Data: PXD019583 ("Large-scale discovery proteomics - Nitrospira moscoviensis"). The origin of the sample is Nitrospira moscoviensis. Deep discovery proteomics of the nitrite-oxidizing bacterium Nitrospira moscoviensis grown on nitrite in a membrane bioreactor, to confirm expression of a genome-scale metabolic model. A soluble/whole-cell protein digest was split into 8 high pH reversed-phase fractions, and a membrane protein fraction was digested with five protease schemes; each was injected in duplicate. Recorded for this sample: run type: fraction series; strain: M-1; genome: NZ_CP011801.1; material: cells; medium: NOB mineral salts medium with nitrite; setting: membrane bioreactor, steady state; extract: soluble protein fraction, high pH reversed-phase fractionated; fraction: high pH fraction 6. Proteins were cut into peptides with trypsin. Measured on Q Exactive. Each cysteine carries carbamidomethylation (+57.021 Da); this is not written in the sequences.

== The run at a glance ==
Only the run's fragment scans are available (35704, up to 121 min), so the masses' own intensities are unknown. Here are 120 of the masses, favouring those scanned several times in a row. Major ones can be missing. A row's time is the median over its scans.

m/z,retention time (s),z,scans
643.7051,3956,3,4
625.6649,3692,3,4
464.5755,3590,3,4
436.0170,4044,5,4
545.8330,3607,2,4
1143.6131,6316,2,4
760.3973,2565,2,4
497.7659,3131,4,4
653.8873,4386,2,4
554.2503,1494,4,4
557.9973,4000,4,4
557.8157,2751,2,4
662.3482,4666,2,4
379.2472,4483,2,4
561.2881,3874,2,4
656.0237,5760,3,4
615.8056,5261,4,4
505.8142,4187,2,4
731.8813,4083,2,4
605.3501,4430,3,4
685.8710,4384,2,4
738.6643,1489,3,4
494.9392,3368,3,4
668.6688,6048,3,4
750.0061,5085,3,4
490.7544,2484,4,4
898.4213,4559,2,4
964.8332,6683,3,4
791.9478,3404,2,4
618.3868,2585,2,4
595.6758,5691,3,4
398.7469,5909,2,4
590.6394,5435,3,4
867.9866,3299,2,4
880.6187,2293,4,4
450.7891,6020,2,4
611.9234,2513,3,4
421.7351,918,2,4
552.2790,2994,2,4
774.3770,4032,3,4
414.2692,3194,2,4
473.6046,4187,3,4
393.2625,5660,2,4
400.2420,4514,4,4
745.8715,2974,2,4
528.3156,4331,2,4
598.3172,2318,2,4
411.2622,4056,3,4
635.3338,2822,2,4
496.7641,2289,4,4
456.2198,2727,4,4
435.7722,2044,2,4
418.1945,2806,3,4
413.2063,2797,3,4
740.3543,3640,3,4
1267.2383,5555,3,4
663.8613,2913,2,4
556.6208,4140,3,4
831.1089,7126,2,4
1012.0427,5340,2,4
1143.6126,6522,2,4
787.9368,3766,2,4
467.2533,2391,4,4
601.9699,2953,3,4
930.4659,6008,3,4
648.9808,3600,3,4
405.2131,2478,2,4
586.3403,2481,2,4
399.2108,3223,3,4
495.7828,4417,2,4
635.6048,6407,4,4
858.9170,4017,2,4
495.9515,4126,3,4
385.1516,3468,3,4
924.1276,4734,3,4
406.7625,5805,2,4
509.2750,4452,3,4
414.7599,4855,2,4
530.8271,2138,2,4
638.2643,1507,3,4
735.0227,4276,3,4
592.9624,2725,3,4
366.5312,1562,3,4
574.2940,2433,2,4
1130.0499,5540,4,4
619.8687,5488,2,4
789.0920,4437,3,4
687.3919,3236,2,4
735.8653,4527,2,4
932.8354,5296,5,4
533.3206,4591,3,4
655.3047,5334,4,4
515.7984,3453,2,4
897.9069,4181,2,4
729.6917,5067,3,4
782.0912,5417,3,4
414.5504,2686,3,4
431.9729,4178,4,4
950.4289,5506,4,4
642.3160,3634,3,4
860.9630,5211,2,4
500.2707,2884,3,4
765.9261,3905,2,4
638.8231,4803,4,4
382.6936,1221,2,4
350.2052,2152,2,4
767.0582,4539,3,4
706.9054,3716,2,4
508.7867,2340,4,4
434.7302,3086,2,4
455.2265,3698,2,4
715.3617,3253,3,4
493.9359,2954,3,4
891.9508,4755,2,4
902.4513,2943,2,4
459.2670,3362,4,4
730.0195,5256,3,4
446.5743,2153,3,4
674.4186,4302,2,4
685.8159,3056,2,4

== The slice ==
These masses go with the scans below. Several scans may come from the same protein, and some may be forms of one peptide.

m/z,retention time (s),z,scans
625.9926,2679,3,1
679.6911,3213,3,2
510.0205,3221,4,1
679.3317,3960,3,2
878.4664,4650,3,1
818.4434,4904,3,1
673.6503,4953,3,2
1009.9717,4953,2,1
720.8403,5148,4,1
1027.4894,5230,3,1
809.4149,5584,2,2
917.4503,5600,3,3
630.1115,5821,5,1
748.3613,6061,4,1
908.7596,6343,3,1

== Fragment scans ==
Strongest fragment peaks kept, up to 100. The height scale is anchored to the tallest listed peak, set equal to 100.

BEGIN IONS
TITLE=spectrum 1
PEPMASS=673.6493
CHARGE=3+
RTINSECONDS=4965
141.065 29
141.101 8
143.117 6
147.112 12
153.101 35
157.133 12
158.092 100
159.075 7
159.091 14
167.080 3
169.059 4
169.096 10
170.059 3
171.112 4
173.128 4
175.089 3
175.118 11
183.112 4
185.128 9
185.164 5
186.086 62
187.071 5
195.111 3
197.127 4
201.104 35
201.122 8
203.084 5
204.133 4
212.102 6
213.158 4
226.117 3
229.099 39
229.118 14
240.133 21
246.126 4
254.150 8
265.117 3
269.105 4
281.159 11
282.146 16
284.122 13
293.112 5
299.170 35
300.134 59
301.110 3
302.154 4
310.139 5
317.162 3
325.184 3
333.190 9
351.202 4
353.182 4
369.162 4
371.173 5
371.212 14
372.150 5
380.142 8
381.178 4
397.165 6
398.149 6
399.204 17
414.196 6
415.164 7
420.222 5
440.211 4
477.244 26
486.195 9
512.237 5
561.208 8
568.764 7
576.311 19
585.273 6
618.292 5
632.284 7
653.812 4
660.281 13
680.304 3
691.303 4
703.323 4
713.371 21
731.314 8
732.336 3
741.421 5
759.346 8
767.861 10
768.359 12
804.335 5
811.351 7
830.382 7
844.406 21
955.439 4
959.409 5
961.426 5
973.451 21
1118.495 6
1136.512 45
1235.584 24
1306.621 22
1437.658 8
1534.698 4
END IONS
Fragment annotation: 147.112 -> y1 +K, 333.190 -> y2 +W, 420.222 -> y3 +S, 477.244 -> y4 +G, 576.311 -> y5 +V, 713.371 -> y6 +H, 844.406 -> y7 +M, 973.451 -> y8 +E, 1136.512 -> y9 +Y, 568.764 -> y9++, 1235.584 -> y10 +V, 618.292 -> y10++, 1306.621 -> y11 +A, 653.812 -> y11++, 1437.658 -> y12 +M, 1534.698 -> y13 +P, 767.861 -> y13++, 186.086 -> b2 +NA, 299.170 -> b3 +L, 414.196 -> b4 +D, 955.439 -> y8-H2O, 1118.495 -> y9-H2O, 759.346 -> y13-NH3++, 169.059 -> b2-NH3, 281.159 -> b3-H2O, 282.146 -> b3-NH3, 158.092 -> a2, 141.101 -> AP-CO internal, 143.117 -> AV-CO internal, 157.133 -> AL-CO internal, 159.075 -> DA-CO internal, 169.096 -> AP internal, 171.112 -> AV internal, 175.089 -> MA-CO internal, 185.128 -> AL internal, 187.071 -> DA internal, 201.104 -> PM-CO internal, 201.122 -> LD-CO internal, 203.084 -> MA internal, 229.099 -> PM internal, 229.118 -> LD internal, 265.117 -> YE-CO internal, 269.105 -> MH internal, 284.122 -> DAP internal, 293.112 -> YE internal, 300.134 -> APM internal, 302.154 -> MAV internal, 371.173 -> APMA internal, 398.149 -> EMH internal, 399.204 -> PMAV internal, 415.164 -> DAPM internal, 561.208 -> YEMH internal, 159.091 -> W immonium, 768.359 -> y13++ iso1
ID: NALDAPMAVYEMHVGSWK
Confidence: 0.99

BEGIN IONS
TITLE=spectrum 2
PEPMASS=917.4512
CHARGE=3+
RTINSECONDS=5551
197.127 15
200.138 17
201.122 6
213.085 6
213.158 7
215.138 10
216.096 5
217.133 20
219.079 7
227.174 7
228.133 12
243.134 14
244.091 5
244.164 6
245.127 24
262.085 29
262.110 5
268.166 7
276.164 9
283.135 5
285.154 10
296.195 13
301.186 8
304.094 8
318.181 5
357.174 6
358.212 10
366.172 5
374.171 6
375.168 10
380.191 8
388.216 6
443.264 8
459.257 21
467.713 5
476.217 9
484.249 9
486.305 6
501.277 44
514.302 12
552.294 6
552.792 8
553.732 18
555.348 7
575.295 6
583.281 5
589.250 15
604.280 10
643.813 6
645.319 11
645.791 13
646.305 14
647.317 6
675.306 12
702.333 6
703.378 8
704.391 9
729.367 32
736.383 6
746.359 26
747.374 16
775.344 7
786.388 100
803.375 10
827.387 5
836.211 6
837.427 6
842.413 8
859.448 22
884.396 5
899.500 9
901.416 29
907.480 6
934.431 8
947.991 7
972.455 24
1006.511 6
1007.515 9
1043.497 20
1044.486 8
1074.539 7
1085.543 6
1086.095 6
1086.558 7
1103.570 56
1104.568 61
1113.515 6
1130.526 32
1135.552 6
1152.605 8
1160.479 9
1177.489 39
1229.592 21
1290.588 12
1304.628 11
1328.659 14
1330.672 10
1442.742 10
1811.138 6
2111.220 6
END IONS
Fragment annotation: none made
ID: none found

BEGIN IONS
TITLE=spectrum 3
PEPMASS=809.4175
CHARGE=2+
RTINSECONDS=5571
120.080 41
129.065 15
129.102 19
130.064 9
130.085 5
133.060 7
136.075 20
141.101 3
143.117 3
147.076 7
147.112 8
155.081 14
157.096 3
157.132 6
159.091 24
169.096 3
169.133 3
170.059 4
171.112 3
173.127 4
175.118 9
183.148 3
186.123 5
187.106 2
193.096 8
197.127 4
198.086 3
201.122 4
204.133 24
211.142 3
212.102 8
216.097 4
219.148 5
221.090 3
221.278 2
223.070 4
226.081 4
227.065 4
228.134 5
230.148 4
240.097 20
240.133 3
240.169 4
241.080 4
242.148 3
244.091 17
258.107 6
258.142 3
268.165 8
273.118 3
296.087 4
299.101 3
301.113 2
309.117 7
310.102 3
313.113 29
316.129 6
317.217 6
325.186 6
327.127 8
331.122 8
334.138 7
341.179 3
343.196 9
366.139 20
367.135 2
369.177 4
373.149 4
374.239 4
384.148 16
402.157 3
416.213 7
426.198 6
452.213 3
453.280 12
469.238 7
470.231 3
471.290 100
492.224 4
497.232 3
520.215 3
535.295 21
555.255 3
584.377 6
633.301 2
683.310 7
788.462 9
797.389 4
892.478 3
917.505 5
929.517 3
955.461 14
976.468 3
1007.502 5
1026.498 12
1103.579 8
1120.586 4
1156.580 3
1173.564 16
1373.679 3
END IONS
Fragment annotation: 147.112 -> y1 +K, 204.133 -> y2 +G, 317.217 -> y3 +I, 374.239 -> y4 +G, 471.290 -> y5 +P, 584.377 -> y6 +I, 788.462 -> y8 +GF, 917.505 -> y9 +E, 1103.579 -> y10 +W, 258.107 -> b2 +EQ, 402.157 -> b4 +SG, 129.102 -> y1-H2O, 130.085 -> y1-NH3, 186.123 -> y2-H2O, 187.106 -> y2-NH3, 240.097 -> b2-H2O, 241.080 -> b2-NH3, 327.127 -> b3-H2O, 384.148 -> b4-H2O, 497.232 -> b5-H2O, 683.310 -> b6-H2O, 228.134 -> GIG internal, 240.133 -> SGI-H2O internal, 258.142 -> SGI internal, 268.165 -> IPG internal, 273.118 -> QSG internal, 316.129 -> EGF-H2O internal, 325.186 -> PGIG internal, 334.138 -> EGF internal, 373.149 -> WEG internal, 520.215 -> WEGF internal, 120.080 -> F immonium, 159.091 -> W immonium
ID: EQSGIWEGFIPGIGK
Confidence: 0.99
Probably co-isolated: DQSIFAGTFDGGVFR, charge 2, m/z 808.89; its peaks: 175.118 -> y1, 244.091 -> b2, 331.122 -> b3, 535.295 -> y5, 797.389 -> y7, 955.461 -> y9, 1026.498 -> y10, 1173.564 -> y11, 1373.679 -> y13

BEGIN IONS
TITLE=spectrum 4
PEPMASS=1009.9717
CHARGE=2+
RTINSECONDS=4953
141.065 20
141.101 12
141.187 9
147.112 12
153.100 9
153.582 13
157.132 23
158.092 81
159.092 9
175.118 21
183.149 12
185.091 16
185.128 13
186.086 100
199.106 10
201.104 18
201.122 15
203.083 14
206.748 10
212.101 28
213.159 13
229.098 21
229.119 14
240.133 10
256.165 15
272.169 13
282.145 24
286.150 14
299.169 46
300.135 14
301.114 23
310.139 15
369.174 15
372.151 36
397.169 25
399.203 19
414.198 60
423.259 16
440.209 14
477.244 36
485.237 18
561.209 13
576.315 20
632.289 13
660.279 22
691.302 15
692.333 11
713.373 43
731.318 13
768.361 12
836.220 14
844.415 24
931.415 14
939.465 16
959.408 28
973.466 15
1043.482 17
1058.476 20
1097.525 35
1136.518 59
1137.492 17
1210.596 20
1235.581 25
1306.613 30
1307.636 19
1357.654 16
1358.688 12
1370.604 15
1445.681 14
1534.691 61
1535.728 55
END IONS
The same neutral mass as scan 1, at another charge and at about the same time. Shared peaks include scan 1's y5, y6, y7, y8, y9, y10, y11 and y13.
Fragment annotation: 147.112 -> y1 +K, 477.244 -> y4 +GSW, 576.315 -> y5 +V, 713.373 -> y6 +H, 844.415 -> y7 +M, 973.466 -> y8 +E, 1136.518 -> y9 +Y, 1235.581 -> y10 +V, 1306.613 -> y11 +A, 1534.691 -> y13 +PM, 186.086 -> b2 +NA, 299.169 -> b3 +L, 414.198 -> b4 +D, 485.237 -> b5 +A, 282.145 -> b3-NH3, 397.169 -> b4-NH3, 158.092 -> a2, 157.132 -> AL-CO internal, 185.128 -> AL internal, 201.104 -> PM-CO internal, 201.122 -> LD-CO internal, 203.083 -> MA internal, 229.098 -> PM internal, 229.119 -> LD internal, 300.135 -> APM internal, 399.203 -> PMAV internal, 561.209 -> YEMH internal, 159.092 -> W immonium
ID: NALDAPMAVYEMHVGSWK
Confidence: 0.99

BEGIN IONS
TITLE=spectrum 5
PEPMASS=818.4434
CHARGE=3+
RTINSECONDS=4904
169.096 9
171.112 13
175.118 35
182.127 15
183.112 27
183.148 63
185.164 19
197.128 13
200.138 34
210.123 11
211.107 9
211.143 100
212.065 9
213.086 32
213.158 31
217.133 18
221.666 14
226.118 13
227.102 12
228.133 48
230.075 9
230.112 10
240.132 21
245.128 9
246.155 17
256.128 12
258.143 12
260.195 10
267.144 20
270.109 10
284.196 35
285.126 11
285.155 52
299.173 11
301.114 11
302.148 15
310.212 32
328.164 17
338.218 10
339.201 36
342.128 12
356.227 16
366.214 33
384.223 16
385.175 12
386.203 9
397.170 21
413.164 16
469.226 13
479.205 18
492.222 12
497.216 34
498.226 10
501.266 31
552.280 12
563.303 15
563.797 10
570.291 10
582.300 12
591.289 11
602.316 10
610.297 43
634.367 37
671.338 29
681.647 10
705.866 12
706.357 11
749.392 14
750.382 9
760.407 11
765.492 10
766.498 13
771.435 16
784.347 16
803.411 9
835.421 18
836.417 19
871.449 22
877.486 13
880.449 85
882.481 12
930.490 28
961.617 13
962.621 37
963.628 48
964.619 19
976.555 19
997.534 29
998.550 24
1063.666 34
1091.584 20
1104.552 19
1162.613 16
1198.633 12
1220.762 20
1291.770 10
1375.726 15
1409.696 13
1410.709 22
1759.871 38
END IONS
Fragment annotation: 175.118 -> y1 +R, 246.155 -> y2 +A, 634.367 -> y6, 749.392 -> y7 +D, 877.486 -> y8 +K, 976.555 -> y9 +V, 1091.584 -> y10 +D, 1162.613 -> y11 +A, 1375.726 -> y14 +GGV, 803.411 -> y16++ +TE, 880.449 -> y18++ +PG, 228.133 -> b2 +QV, 285.155 -> b3 +G, 384.223 -> b4 +V, 871.449 -> y18-H2O++, 210.123 -> b2-H2O, 211.107 -> b2-NH3, 267.144 -> b3-H2O, 366.214 -> b4-H2O, 200.138 -> a2, 356.227 -> a4, 256.128 -> PGT internal, 310.212 -> VPI internal
ID: QVGVPIVPGTEGGVADVKDGLAFAR isolated at M+1
Confidence: 0.99

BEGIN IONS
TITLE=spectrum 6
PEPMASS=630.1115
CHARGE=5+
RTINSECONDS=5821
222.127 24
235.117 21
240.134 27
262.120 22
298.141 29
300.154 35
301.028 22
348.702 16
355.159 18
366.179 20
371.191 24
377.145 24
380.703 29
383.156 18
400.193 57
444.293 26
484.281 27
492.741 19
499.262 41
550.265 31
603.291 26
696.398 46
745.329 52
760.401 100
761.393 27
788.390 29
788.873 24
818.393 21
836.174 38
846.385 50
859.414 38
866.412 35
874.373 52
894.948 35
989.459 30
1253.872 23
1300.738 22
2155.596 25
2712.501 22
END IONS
Fragment annotation: 846.385 -> y7, 866.412 -> y14++, 400.193 -> b4, 499.262 -> b5 +V, 745.329 -> b7 +MD, 874.373 -> b8 +E, 366.179 -> HDL internal
ID: RGADVMDEITILTPHDLYLFNEGSHFR
Confidence: 0.90

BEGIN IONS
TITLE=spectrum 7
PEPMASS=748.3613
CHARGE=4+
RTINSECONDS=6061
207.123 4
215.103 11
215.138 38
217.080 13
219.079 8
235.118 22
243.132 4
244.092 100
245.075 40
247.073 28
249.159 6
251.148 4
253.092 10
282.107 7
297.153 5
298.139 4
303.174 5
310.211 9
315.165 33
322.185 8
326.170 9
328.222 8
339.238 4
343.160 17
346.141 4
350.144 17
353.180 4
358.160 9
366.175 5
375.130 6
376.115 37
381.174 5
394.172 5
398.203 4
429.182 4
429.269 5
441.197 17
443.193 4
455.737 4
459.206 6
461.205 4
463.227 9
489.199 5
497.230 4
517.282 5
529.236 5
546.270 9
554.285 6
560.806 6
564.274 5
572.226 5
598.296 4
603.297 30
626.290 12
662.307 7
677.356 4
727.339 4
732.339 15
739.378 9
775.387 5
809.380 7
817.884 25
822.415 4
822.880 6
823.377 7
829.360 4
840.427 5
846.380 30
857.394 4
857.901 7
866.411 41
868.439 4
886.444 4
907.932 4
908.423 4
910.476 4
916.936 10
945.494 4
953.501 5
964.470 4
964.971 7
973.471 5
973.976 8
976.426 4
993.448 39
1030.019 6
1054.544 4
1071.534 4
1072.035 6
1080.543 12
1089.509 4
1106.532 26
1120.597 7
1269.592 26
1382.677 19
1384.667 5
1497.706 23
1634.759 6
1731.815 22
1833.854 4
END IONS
Against scan 6, this peptide measures about 156.11 Da lighter. The peaks in common include that scan's y7 and y14++. Shifted by that mass: that scan's b4 to 244.092 (b3 here), b5 to 343.160 (b4 here).
Fragment annotation: 322.185 -> y2 +FR, 546.270 -> y4 +SH, 603.297 -> y5 +G, 732.339 -> y6 +E, 846.380 -> y7 +N, 993.448 -> y8 +F, 497.230 -> y8++, 1106.532 -> y9 +L, 1269.592 -> y10 +Y, 1382.677 -> y11 +L, 1497.706 -> y12 +D, 1634.759 -> y13 +H, 817.884 -> y13++, 1731.815 -> y14 +P, 866.411 -> y14++, 916.936 -> y15++ +T, 973.471 -> y16++ +L, 1030.019 -> y17++ +I, 1080.543 -> y18++ +T, 244.092 -> b3 +GAD, 343.160 -> b4 +V, 358.160 -> y6-NH3++, 829.360 -> y7-NH3, 976.426 -> y8-NH3, 1089.509 -> y9-NH3, 626.290 -> y10-H2O++, 857.901 -> y14-NH3++, 907.932 -> y15-H2O++, 908.423 -> y15-NH3++, 964.470 -> y16-H2O++, 964.971 -> y16-NH3++, 1071.534 -> y18-H2O++, 1072.035 -> y18-NH3++, 315.165 -> a4, 207.123 -> PH-CO internal, 215.103 -> DV internal, 215.138 -> IT internal, 217.080 -> DE-CO internal, 219.079 -> MD-CO internal, 235.118 -> PH internal, 243.132 -> EI internal, 245.075 -> DE internal, 247.073 -> MD internal, 253.092 -> HD internal, 310.211 -> ITI-H2O internal, 328.222 -> ITI internal, 346.141 -> DVM internal, 350.144 -> PHD internal, 366.175 -> HDL internal, 376.115 -> MDE internal, 429.269 -> TILT internal, 459.206 -> DEIT internal, 463.227 -> PHDL internal, 489.199 -> MDEI internal, 529.236 -> HDLY internal, 739.378 -> PHDLYL internal, 973.976 -> y16++ iso1
ID: GADVMDEITILTPHDLYLFNEGSHFR
Confidence: 0.99

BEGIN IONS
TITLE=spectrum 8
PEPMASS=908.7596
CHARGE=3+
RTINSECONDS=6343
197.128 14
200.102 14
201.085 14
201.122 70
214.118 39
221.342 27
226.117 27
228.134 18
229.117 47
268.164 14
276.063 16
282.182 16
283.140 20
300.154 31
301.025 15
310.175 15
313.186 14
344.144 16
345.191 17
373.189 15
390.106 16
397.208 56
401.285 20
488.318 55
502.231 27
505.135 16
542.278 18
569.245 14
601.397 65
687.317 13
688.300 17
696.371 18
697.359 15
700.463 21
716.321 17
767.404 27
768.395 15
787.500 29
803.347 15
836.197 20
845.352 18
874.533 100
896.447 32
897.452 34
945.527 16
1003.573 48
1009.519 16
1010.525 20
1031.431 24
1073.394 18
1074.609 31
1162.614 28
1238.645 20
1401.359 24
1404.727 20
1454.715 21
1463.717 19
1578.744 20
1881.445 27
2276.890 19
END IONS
Fragment annotation: 401.285 -> y3 +LLR, 488.318 -> y4 +S, 601.397 -> y5 +I, 700.463 -> y6 +V, 787.500 -> y7 +S, 874.533 -> y8 +S, 1003.573 -> y9 +E, 1074.609 -> y10 +A, 1463.717 -> y13 +CND, 1578.744 -> y14 +D, 229.117 -> b2 +DL, 344.144 -> b3 +D, 569.245 -> b6 +PAG, 716.321 -> b7 +F, 845.352 -> b8 +E, 1031.431 -> b9 +W, 201.122 -> a2, 201.085 -> AE internal, 226.117 -> PAG internal, 276.063 -> DC internal, 390.106 -> DCN internal, 397.208 -> LDPA internal, 502.231 -> PAGFE internal, 505.135 -> DCND internal
ID: DLDPAGFEWIDCNDAESSVISLLR isolated at M+2
Confidence: 0.99

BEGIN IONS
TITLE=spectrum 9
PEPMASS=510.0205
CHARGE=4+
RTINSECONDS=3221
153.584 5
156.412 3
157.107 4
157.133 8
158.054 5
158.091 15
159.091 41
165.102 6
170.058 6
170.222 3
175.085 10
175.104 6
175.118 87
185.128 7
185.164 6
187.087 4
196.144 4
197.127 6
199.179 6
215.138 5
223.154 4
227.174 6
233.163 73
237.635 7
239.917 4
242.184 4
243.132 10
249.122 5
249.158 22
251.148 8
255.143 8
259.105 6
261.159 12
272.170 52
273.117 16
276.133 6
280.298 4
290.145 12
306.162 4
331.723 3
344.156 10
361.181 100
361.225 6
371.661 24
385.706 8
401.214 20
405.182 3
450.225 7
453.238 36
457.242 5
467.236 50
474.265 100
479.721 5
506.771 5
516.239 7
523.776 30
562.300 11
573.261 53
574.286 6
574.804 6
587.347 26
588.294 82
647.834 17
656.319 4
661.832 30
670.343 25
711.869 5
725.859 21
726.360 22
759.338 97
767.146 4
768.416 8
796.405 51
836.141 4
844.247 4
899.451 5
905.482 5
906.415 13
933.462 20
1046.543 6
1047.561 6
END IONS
Fragment annotation: 175.118 -> y1 +R, 290.145 -> y2 +D, 361.181 -> y3 +A, 474.265 -> y4 +L, 237.635 -> y4++, 587.347 -> y5 +I, 562.300 -> b4, 796.405 -> b6 +PH, 933.462 -> b7 +H, 467.236 -> b7++, 1046.543 -> b8 +I, 523.776 -> b8++, 588.294 -> b9++ +E, 661.832 -> b10++ +F, 725.859 -> b11++ +Q, 157.107 -> y1-H2O, 158.091 -> y1-NH3, 273.117 -> y2-NH3, 344.156 -> y3-NH3, 457.242 -> y4-NH3, 249.158 -> a2, 768.416 -> a6, 157.133 -> LA-CO internal, 185.128 -> LA internal, 199.179 -> IL-CO internal, 215.138 -> IE-CO internal, 223.154 -> HI-CO internal, 227.174 -> IL internal, 243.132 -> IE internal, 251.148 -> HI internal, 276.133 -> FQ internal, 726.360 -> b11++ iso1
ID: YIERPHHIEFQILADR
Confidence: 0.99
Probably co-isolated: LFWGDEPR, charge 2, m/z 510.25; its peaks: 261.159 -> b2, 272.170 -> y2, 401.214 -> y3, 516.239 -> y4, 573.261 -> y5, 759.338 -> y6

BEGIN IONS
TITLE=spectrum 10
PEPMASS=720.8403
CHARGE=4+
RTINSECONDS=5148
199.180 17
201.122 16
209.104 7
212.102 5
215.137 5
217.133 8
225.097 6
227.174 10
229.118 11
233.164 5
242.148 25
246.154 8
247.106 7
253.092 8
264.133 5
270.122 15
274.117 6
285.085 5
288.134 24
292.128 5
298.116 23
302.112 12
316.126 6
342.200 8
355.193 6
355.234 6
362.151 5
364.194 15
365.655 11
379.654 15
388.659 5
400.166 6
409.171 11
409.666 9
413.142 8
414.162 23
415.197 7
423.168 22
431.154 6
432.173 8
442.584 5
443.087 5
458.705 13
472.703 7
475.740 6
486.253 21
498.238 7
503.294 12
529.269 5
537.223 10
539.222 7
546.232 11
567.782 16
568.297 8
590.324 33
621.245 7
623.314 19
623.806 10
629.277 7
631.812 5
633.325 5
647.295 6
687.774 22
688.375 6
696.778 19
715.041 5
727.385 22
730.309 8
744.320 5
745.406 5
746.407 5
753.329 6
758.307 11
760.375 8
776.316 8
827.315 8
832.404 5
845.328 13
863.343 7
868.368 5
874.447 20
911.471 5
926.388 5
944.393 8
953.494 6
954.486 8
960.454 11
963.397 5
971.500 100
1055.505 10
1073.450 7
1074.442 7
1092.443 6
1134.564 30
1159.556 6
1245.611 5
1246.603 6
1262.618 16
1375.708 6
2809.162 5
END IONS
Fragment annotation: 503.294 -> y4, 590.324 -> y5 +S, 727.385 -> y6 +H, 364.194 -> y6++, 874.447 -> y7 +F, 971.500 -> y8 +P, 486.253 -> y8++, 1134.564 -> y9 +Y, 567.782 -> y9++, 1262.618 -> y10 +Q, 631.812 -> y10++, 1375.708 -> y11 +L, 316.126 -> b2 +EW, 776.316 -> b6, 388.659 -> b6++, 863.343 -> b7 +S, 432.173 -> b7++, 546.232 -> b9++ +VE, 696.778 -> b11++ +WD, 753.329 -> b12++ +L, 355.193 -> y6-H2O++, 953.494 -> y8-H2O, 954.486 -> y8-NH3, 1245.611 -> y10-NH3, 623.314 -> y10-NH3++, 298.116 -> b2-H2O, 621.245 -> b5-H2O, 758.307 -> b6-H2O, 379.654 -> b6-H2O++, 845.328 -> b7-H2O, 423.168 -> b7-H2O++, 944.393 -> b8-H2O, 472.703 -> b8-H2O++, 1073.450 -> b9-H2O, 537.223 -> b9-H2O++, 687.774 -> b11-H2O++, 744.320 -> b12-H2O++, 288.134 -> a2, 199.180 -> LL-CO internal, 201.122 -> SL internal, 209.104 -> AH internal, 225.097 -> HS internal, 227.174 -> LL internal, 229.118 -> VE internal, 242.148 -> LQ internal, 253.092 -> HD internal, 264.133 -> QY-CO internal, 274.117 -> WD-CO internal, 292.128 -> QY internal, 302.112 -> WD internal, 342.200 -> DLL internal, 355.234 -> LLQ internal, 413.142 -> EWD-H2O internal, 415.197 -> VEW internal, 431.154 -> EWD internal
ID: EWAHDHSVEWDLLQYPFHSSLQR
Confidence: 0.99

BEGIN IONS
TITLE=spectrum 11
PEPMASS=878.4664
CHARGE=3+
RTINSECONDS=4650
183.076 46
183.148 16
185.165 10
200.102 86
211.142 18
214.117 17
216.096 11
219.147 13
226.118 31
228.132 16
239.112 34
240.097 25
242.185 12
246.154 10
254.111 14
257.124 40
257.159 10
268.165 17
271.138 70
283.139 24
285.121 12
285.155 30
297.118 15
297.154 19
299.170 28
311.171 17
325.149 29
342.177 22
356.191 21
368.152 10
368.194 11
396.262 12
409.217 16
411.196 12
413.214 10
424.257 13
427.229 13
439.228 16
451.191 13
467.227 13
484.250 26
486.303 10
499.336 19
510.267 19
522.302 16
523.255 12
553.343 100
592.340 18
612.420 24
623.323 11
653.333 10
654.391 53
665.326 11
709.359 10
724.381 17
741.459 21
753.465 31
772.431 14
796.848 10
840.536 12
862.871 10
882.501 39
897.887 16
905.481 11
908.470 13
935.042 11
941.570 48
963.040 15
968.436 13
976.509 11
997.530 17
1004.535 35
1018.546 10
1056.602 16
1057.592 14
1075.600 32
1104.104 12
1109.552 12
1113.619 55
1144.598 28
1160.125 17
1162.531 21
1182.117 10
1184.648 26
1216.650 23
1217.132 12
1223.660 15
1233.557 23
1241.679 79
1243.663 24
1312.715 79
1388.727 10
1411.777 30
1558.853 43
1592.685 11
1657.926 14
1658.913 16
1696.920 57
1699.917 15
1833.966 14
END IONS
Fragment annotation: 246.154 -> y2 +AR, 553.343 -> y5 +PPL, 654.391 -> y6 +T, 753.465 -> y7 +V, 882.501 -> y8 +E, 997.530 -> y9 +D, 1144.598 -> y10 +F, 1243.663 -> y11 +V, 1696.920 -> y16, 1833.966 -> y17 +H, 1216.650 -> y25++, 200.102 -> b2 +AQ, 271.138 -> b3 +A, 342.177 -> b4 +A, 413.214 -> b5 +A, 484.250 -> b6 +A, 1388.727 -> b16, 183.076 -> b2-NH3, 254.111 -> b3-NH3, 325.149 -> b4-NH3, 467.227 -> b6-NH3, 709.359 -> b9-H2O, 214.117 -> AAA internal, 285.155 -> AAAA internal
ID: AQAAAAAATAHPLSGVVFDEVTPPLAR isolated at M+2
Confidence: 0.99

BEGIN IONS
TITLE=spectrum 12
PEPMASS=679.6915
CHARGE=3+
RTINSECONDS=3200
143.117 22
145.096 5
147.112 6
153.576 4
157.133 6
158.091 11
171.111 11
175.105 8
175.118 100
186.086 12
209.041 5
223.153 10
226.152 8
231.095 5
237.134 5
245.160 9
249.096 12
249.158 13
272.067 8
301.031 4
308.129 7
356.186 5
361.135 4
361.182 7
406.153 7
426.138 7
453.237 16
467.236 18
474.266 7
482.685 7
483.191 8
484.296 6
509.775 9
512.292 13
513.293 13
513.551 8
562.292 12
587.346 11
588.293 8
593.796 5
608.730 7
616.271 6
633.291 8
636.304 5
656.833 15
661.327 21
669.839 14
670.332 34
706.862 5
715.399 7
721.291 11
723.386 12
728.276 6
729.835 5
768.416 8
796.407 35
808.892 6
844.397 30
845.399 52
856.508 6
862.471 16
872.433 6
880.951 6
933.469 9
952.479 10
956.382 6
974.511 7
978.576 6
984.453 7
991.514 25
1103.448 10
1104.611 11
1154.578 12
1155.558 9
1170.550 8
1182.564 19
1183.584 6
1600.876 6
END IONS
The same neutral mass as scan 9, in a different charge state and at about the same time. Recurring here: scan 9's b6, b7, b7++, b9++, y1, y3, y4 and y5.
Fragment annotation: 175.118 -> y1 +R, 361.182 -> y3 +AD, 474.266 -> y4 +L, 587.346 -> y5 +I, 715.399 -> y6 +Q, 862.471 -> y7 +F, 991.514 -> y8 +E, 1104.611 -> y9 +I, 880.951 -> y14++, 562.292 -> b4, 796.407 -> b6 +PH, 933.469 -> b7 +H, 467.236 -> b7++, 588.293 -> b9++ +IE, 158.091 -> y1-NH3, 974.511 -> y8-NH3, 872.433 -> y14-NH3++, 249.158 -> a2
ID: YIERPHHIEFQILADR
Confidence: 0.99

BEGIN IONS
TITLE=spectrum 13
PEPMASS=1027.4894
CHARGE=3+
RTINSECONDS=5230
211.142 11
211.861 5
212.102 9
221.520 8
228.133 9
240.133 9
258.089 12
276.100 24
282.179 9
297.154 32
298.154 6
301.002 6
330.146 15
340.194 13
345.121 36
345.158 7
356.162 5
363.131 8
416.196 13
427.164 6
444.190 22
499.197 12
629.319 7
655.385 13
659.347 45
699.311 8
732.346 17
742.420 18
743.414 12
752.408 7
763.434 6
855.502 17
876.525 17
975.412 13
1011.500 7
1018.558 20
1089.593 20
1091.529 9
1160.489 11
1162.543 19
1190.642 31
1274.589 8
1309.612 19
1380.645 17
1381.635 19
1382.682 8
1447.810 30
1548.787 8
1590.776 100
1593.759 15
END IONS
Fragment annotation: 655.385 -> y7, 742.420 -> y8 +S, 855.502 -> y9 +L, 1018.558 -> y10 +Y, 1089.593 -> y11 +A, 1190.642 -> y12 +T, 1447.810 -> y15 +GTV, 228.133 -> b2 +IN, 1091.529 -> y21-NH3++, 212.102 -> PGG internal, 340.194 -> PKN internal
ID: INAEDPKNN[Deamidated]FMPCTGTVTAYLSPGGIGVR
Confidence: 0.30
Competing matches: INAEDPKNNFMPCTGTVTAYLSPGGIGVR isolated at M+1 - 0.30; INAEDPKN[Deamidated]NFMPCTGTVTAYLSPGGIGVR - 0.25
The 1 Da shift has two readings: isotope or deamidation.

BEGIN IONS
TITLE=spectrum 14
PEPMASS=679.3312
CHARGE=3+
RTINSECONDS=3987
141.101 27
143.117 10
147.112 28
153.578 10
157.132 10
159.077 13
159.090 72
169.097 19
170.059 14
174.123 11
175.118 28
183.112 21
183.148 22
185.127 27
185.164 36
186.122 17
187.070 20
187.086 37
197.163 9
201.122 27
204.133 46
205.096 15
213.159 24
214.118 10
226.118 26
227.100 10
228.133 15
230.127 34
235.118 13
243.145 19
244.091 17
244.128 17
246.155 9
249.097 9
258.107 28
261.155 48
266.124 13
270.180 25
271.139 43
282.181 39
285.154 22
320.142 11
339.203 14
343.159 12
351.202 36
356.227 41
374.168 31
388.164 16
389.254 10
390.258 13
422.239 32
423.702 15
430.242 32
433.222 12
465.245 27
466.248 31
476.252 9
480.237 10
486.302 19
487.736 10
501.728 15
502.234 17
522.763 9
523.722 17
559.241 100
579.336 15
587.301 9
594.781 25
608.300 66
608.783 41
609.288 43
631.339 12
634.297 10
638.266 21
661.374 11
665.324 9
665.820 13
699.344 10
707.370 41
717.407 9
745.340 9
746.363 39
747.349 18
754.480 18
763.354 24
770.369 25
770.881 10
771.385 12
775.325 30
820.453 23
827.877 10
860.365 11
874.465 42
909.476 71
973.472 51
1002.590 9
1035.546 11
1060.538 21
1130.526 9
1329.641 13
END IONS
Fragment annotation: 147.112 -> y1 +K, 204.133 -> y2 +G, 351.202 -> y3 +F, 422.239 -> y4 +A, 608.300 -> y6 +GE, 707.370 -> y7 +V, 820.453 -> y8 +L, 631.339 -> y12++, 638.266 -> b5, 775.325 -> b6 +H, 388.164 -> b6++, 501.728 -> b8++ +VQ, 559.241 -> b9++ +D, 608.783 -> b10++ +V, 1329.641 -> b11 +L, 665.324 -> b11++, 186.122 -> y2-H2O, 230.127 -> a2, 258.107 -> GEA internal, 270.180 -> LVG internal, 343.159 -> VQD internal, 159.090 -> W immonium, 502.234 -> b8++ iso1, 609.288 -> b10++ iso1, 665.820 -> b11++ iso1
ID: AWDHQHVQDVLVGEAFGK
Confidence: 0.90
Probably co-isolated: GGVGLPIEGM[Oxidation]PWK, charge 2, m/z 678.85; its peaks: 214.118 -> b3, 271.139 -> b4, 430.242 -> y3, 634.297 -> y5, 973.472 -> y8

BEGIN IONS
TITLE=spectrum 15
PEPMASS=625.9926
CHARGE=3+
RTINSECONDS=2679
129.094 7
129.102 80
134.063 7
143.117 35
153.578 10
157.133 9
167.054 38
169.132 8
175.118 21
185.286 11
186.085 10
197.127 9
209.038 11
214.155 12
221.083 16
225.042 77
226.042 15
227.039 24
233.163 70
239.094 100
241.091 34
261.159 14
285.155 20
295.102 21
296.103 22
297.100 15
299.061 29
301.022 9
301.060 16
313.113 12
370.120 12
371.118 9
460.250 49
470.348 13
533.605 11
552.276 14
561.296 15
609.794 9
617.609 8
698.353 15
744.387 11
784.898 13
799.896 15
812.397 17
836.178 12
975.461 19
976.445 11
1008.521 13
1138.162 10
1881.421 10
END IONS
Fragment annotation: 175.118 -> y1 +R, 460.250 -> y4 +PTS, 561.296 -> y5 +T, 698.353 -> y6 +H, 812.397 -> y7 +N, 975.461 -> y8 +Y, 552.276 -> y9++ +K, 609.794 -> y10++ +D, 744.387 -> y13++ +GVI, 261.159 -> b2 +FI, 799.896 -> y14-NH3++, 233.163 -> a2, 285.155 -> QGV internal
ID: FIQGVIDKYNHTPTSR
Confidence: 0.99

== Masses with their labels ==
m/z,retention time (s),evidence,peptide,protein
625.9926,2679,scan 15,FIQGVIDKYNHTPTSR,"Putative Leu/Ile/Val-binding protein, periplasmic-binding component of ABC transport system (A0A0K2G7P8)"
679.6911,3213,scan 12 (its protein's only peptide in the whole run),YIERPHHIEFQILADR,pycA (rests on one peptide)
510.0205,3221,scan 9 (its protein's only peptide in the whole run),YIERPHHIEFQILADR,pycA (rests on one peptide)
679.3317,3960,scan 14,AWDHQHVQDVLVGEAFGK,"Putative Leu/Ile/Val-binding protein, periplasmic-binding component of ABC transport system (A0A0K2G7P8)"
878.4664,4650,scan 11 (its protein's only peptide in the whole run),AQAAAAAATAHPLSGVVFDEVTPPLAR isolated at M+2,degP (rests on one peptide)
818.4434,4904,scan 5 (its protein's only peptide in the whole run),QVGVPIVPGTEGGVADVKDGLAFAR isolated at M+1,pycA (rests on one peptide)
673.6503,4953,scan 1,NALDAPMAVYEMHVGSWK,glgB
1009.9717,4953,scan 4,NALDAPMAVYEMHVGSWK,glgB
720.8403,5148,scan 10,EWAHDHSVEWDLLQYPFHSSLQR,glgB
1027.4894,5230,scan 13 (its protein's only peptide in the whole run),INAEDPKNN[Deamidated]FMPCTGTVTAYLSPGGIGVR (uncertain),pycA (rests on one peptide)
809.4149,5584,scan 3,EQSGIWEGFIPGIGK,glgB
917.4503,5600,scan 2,unknown,-
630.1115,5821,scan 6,RGADVMDEITILTPHDLYLFNEGSHFR,glgB
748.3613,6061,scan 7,GADVMDEITILTPHDLYLFNEGSHFR,glgB
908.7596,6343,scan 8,DLDPAGFEWIDCNDAESSVISLLR isolated at M+2,glgB

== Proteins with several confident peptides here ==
- Scans 1, 3, 4, 6, 7, 8 and 10: 6 peptides of 1,4-alpha-glucan branching enzyme GlgB (glgB, A0A0K2GH17). These scans cover residues 6-32, 82-96, 153-170, 494-516 and 535-558 of its 645 residues.
- Scans 5, 9, 12 and 13: 3 peptides of Pyruvate carboxylase, subunit A (pycA, A0A0K2GAB2). These scans cover residues 149-173, 226-241 and 363-391 of its 497 residues.
- Scans 14 and 15: 2 peptides of Putative Leu/Ile/Val-binding protein, periplasmic-binding component of ABC transport system (NITMOv2_0197, A0A0K2G7P8). These scans cover residues 305-320 and 367-384 of its 413 residues.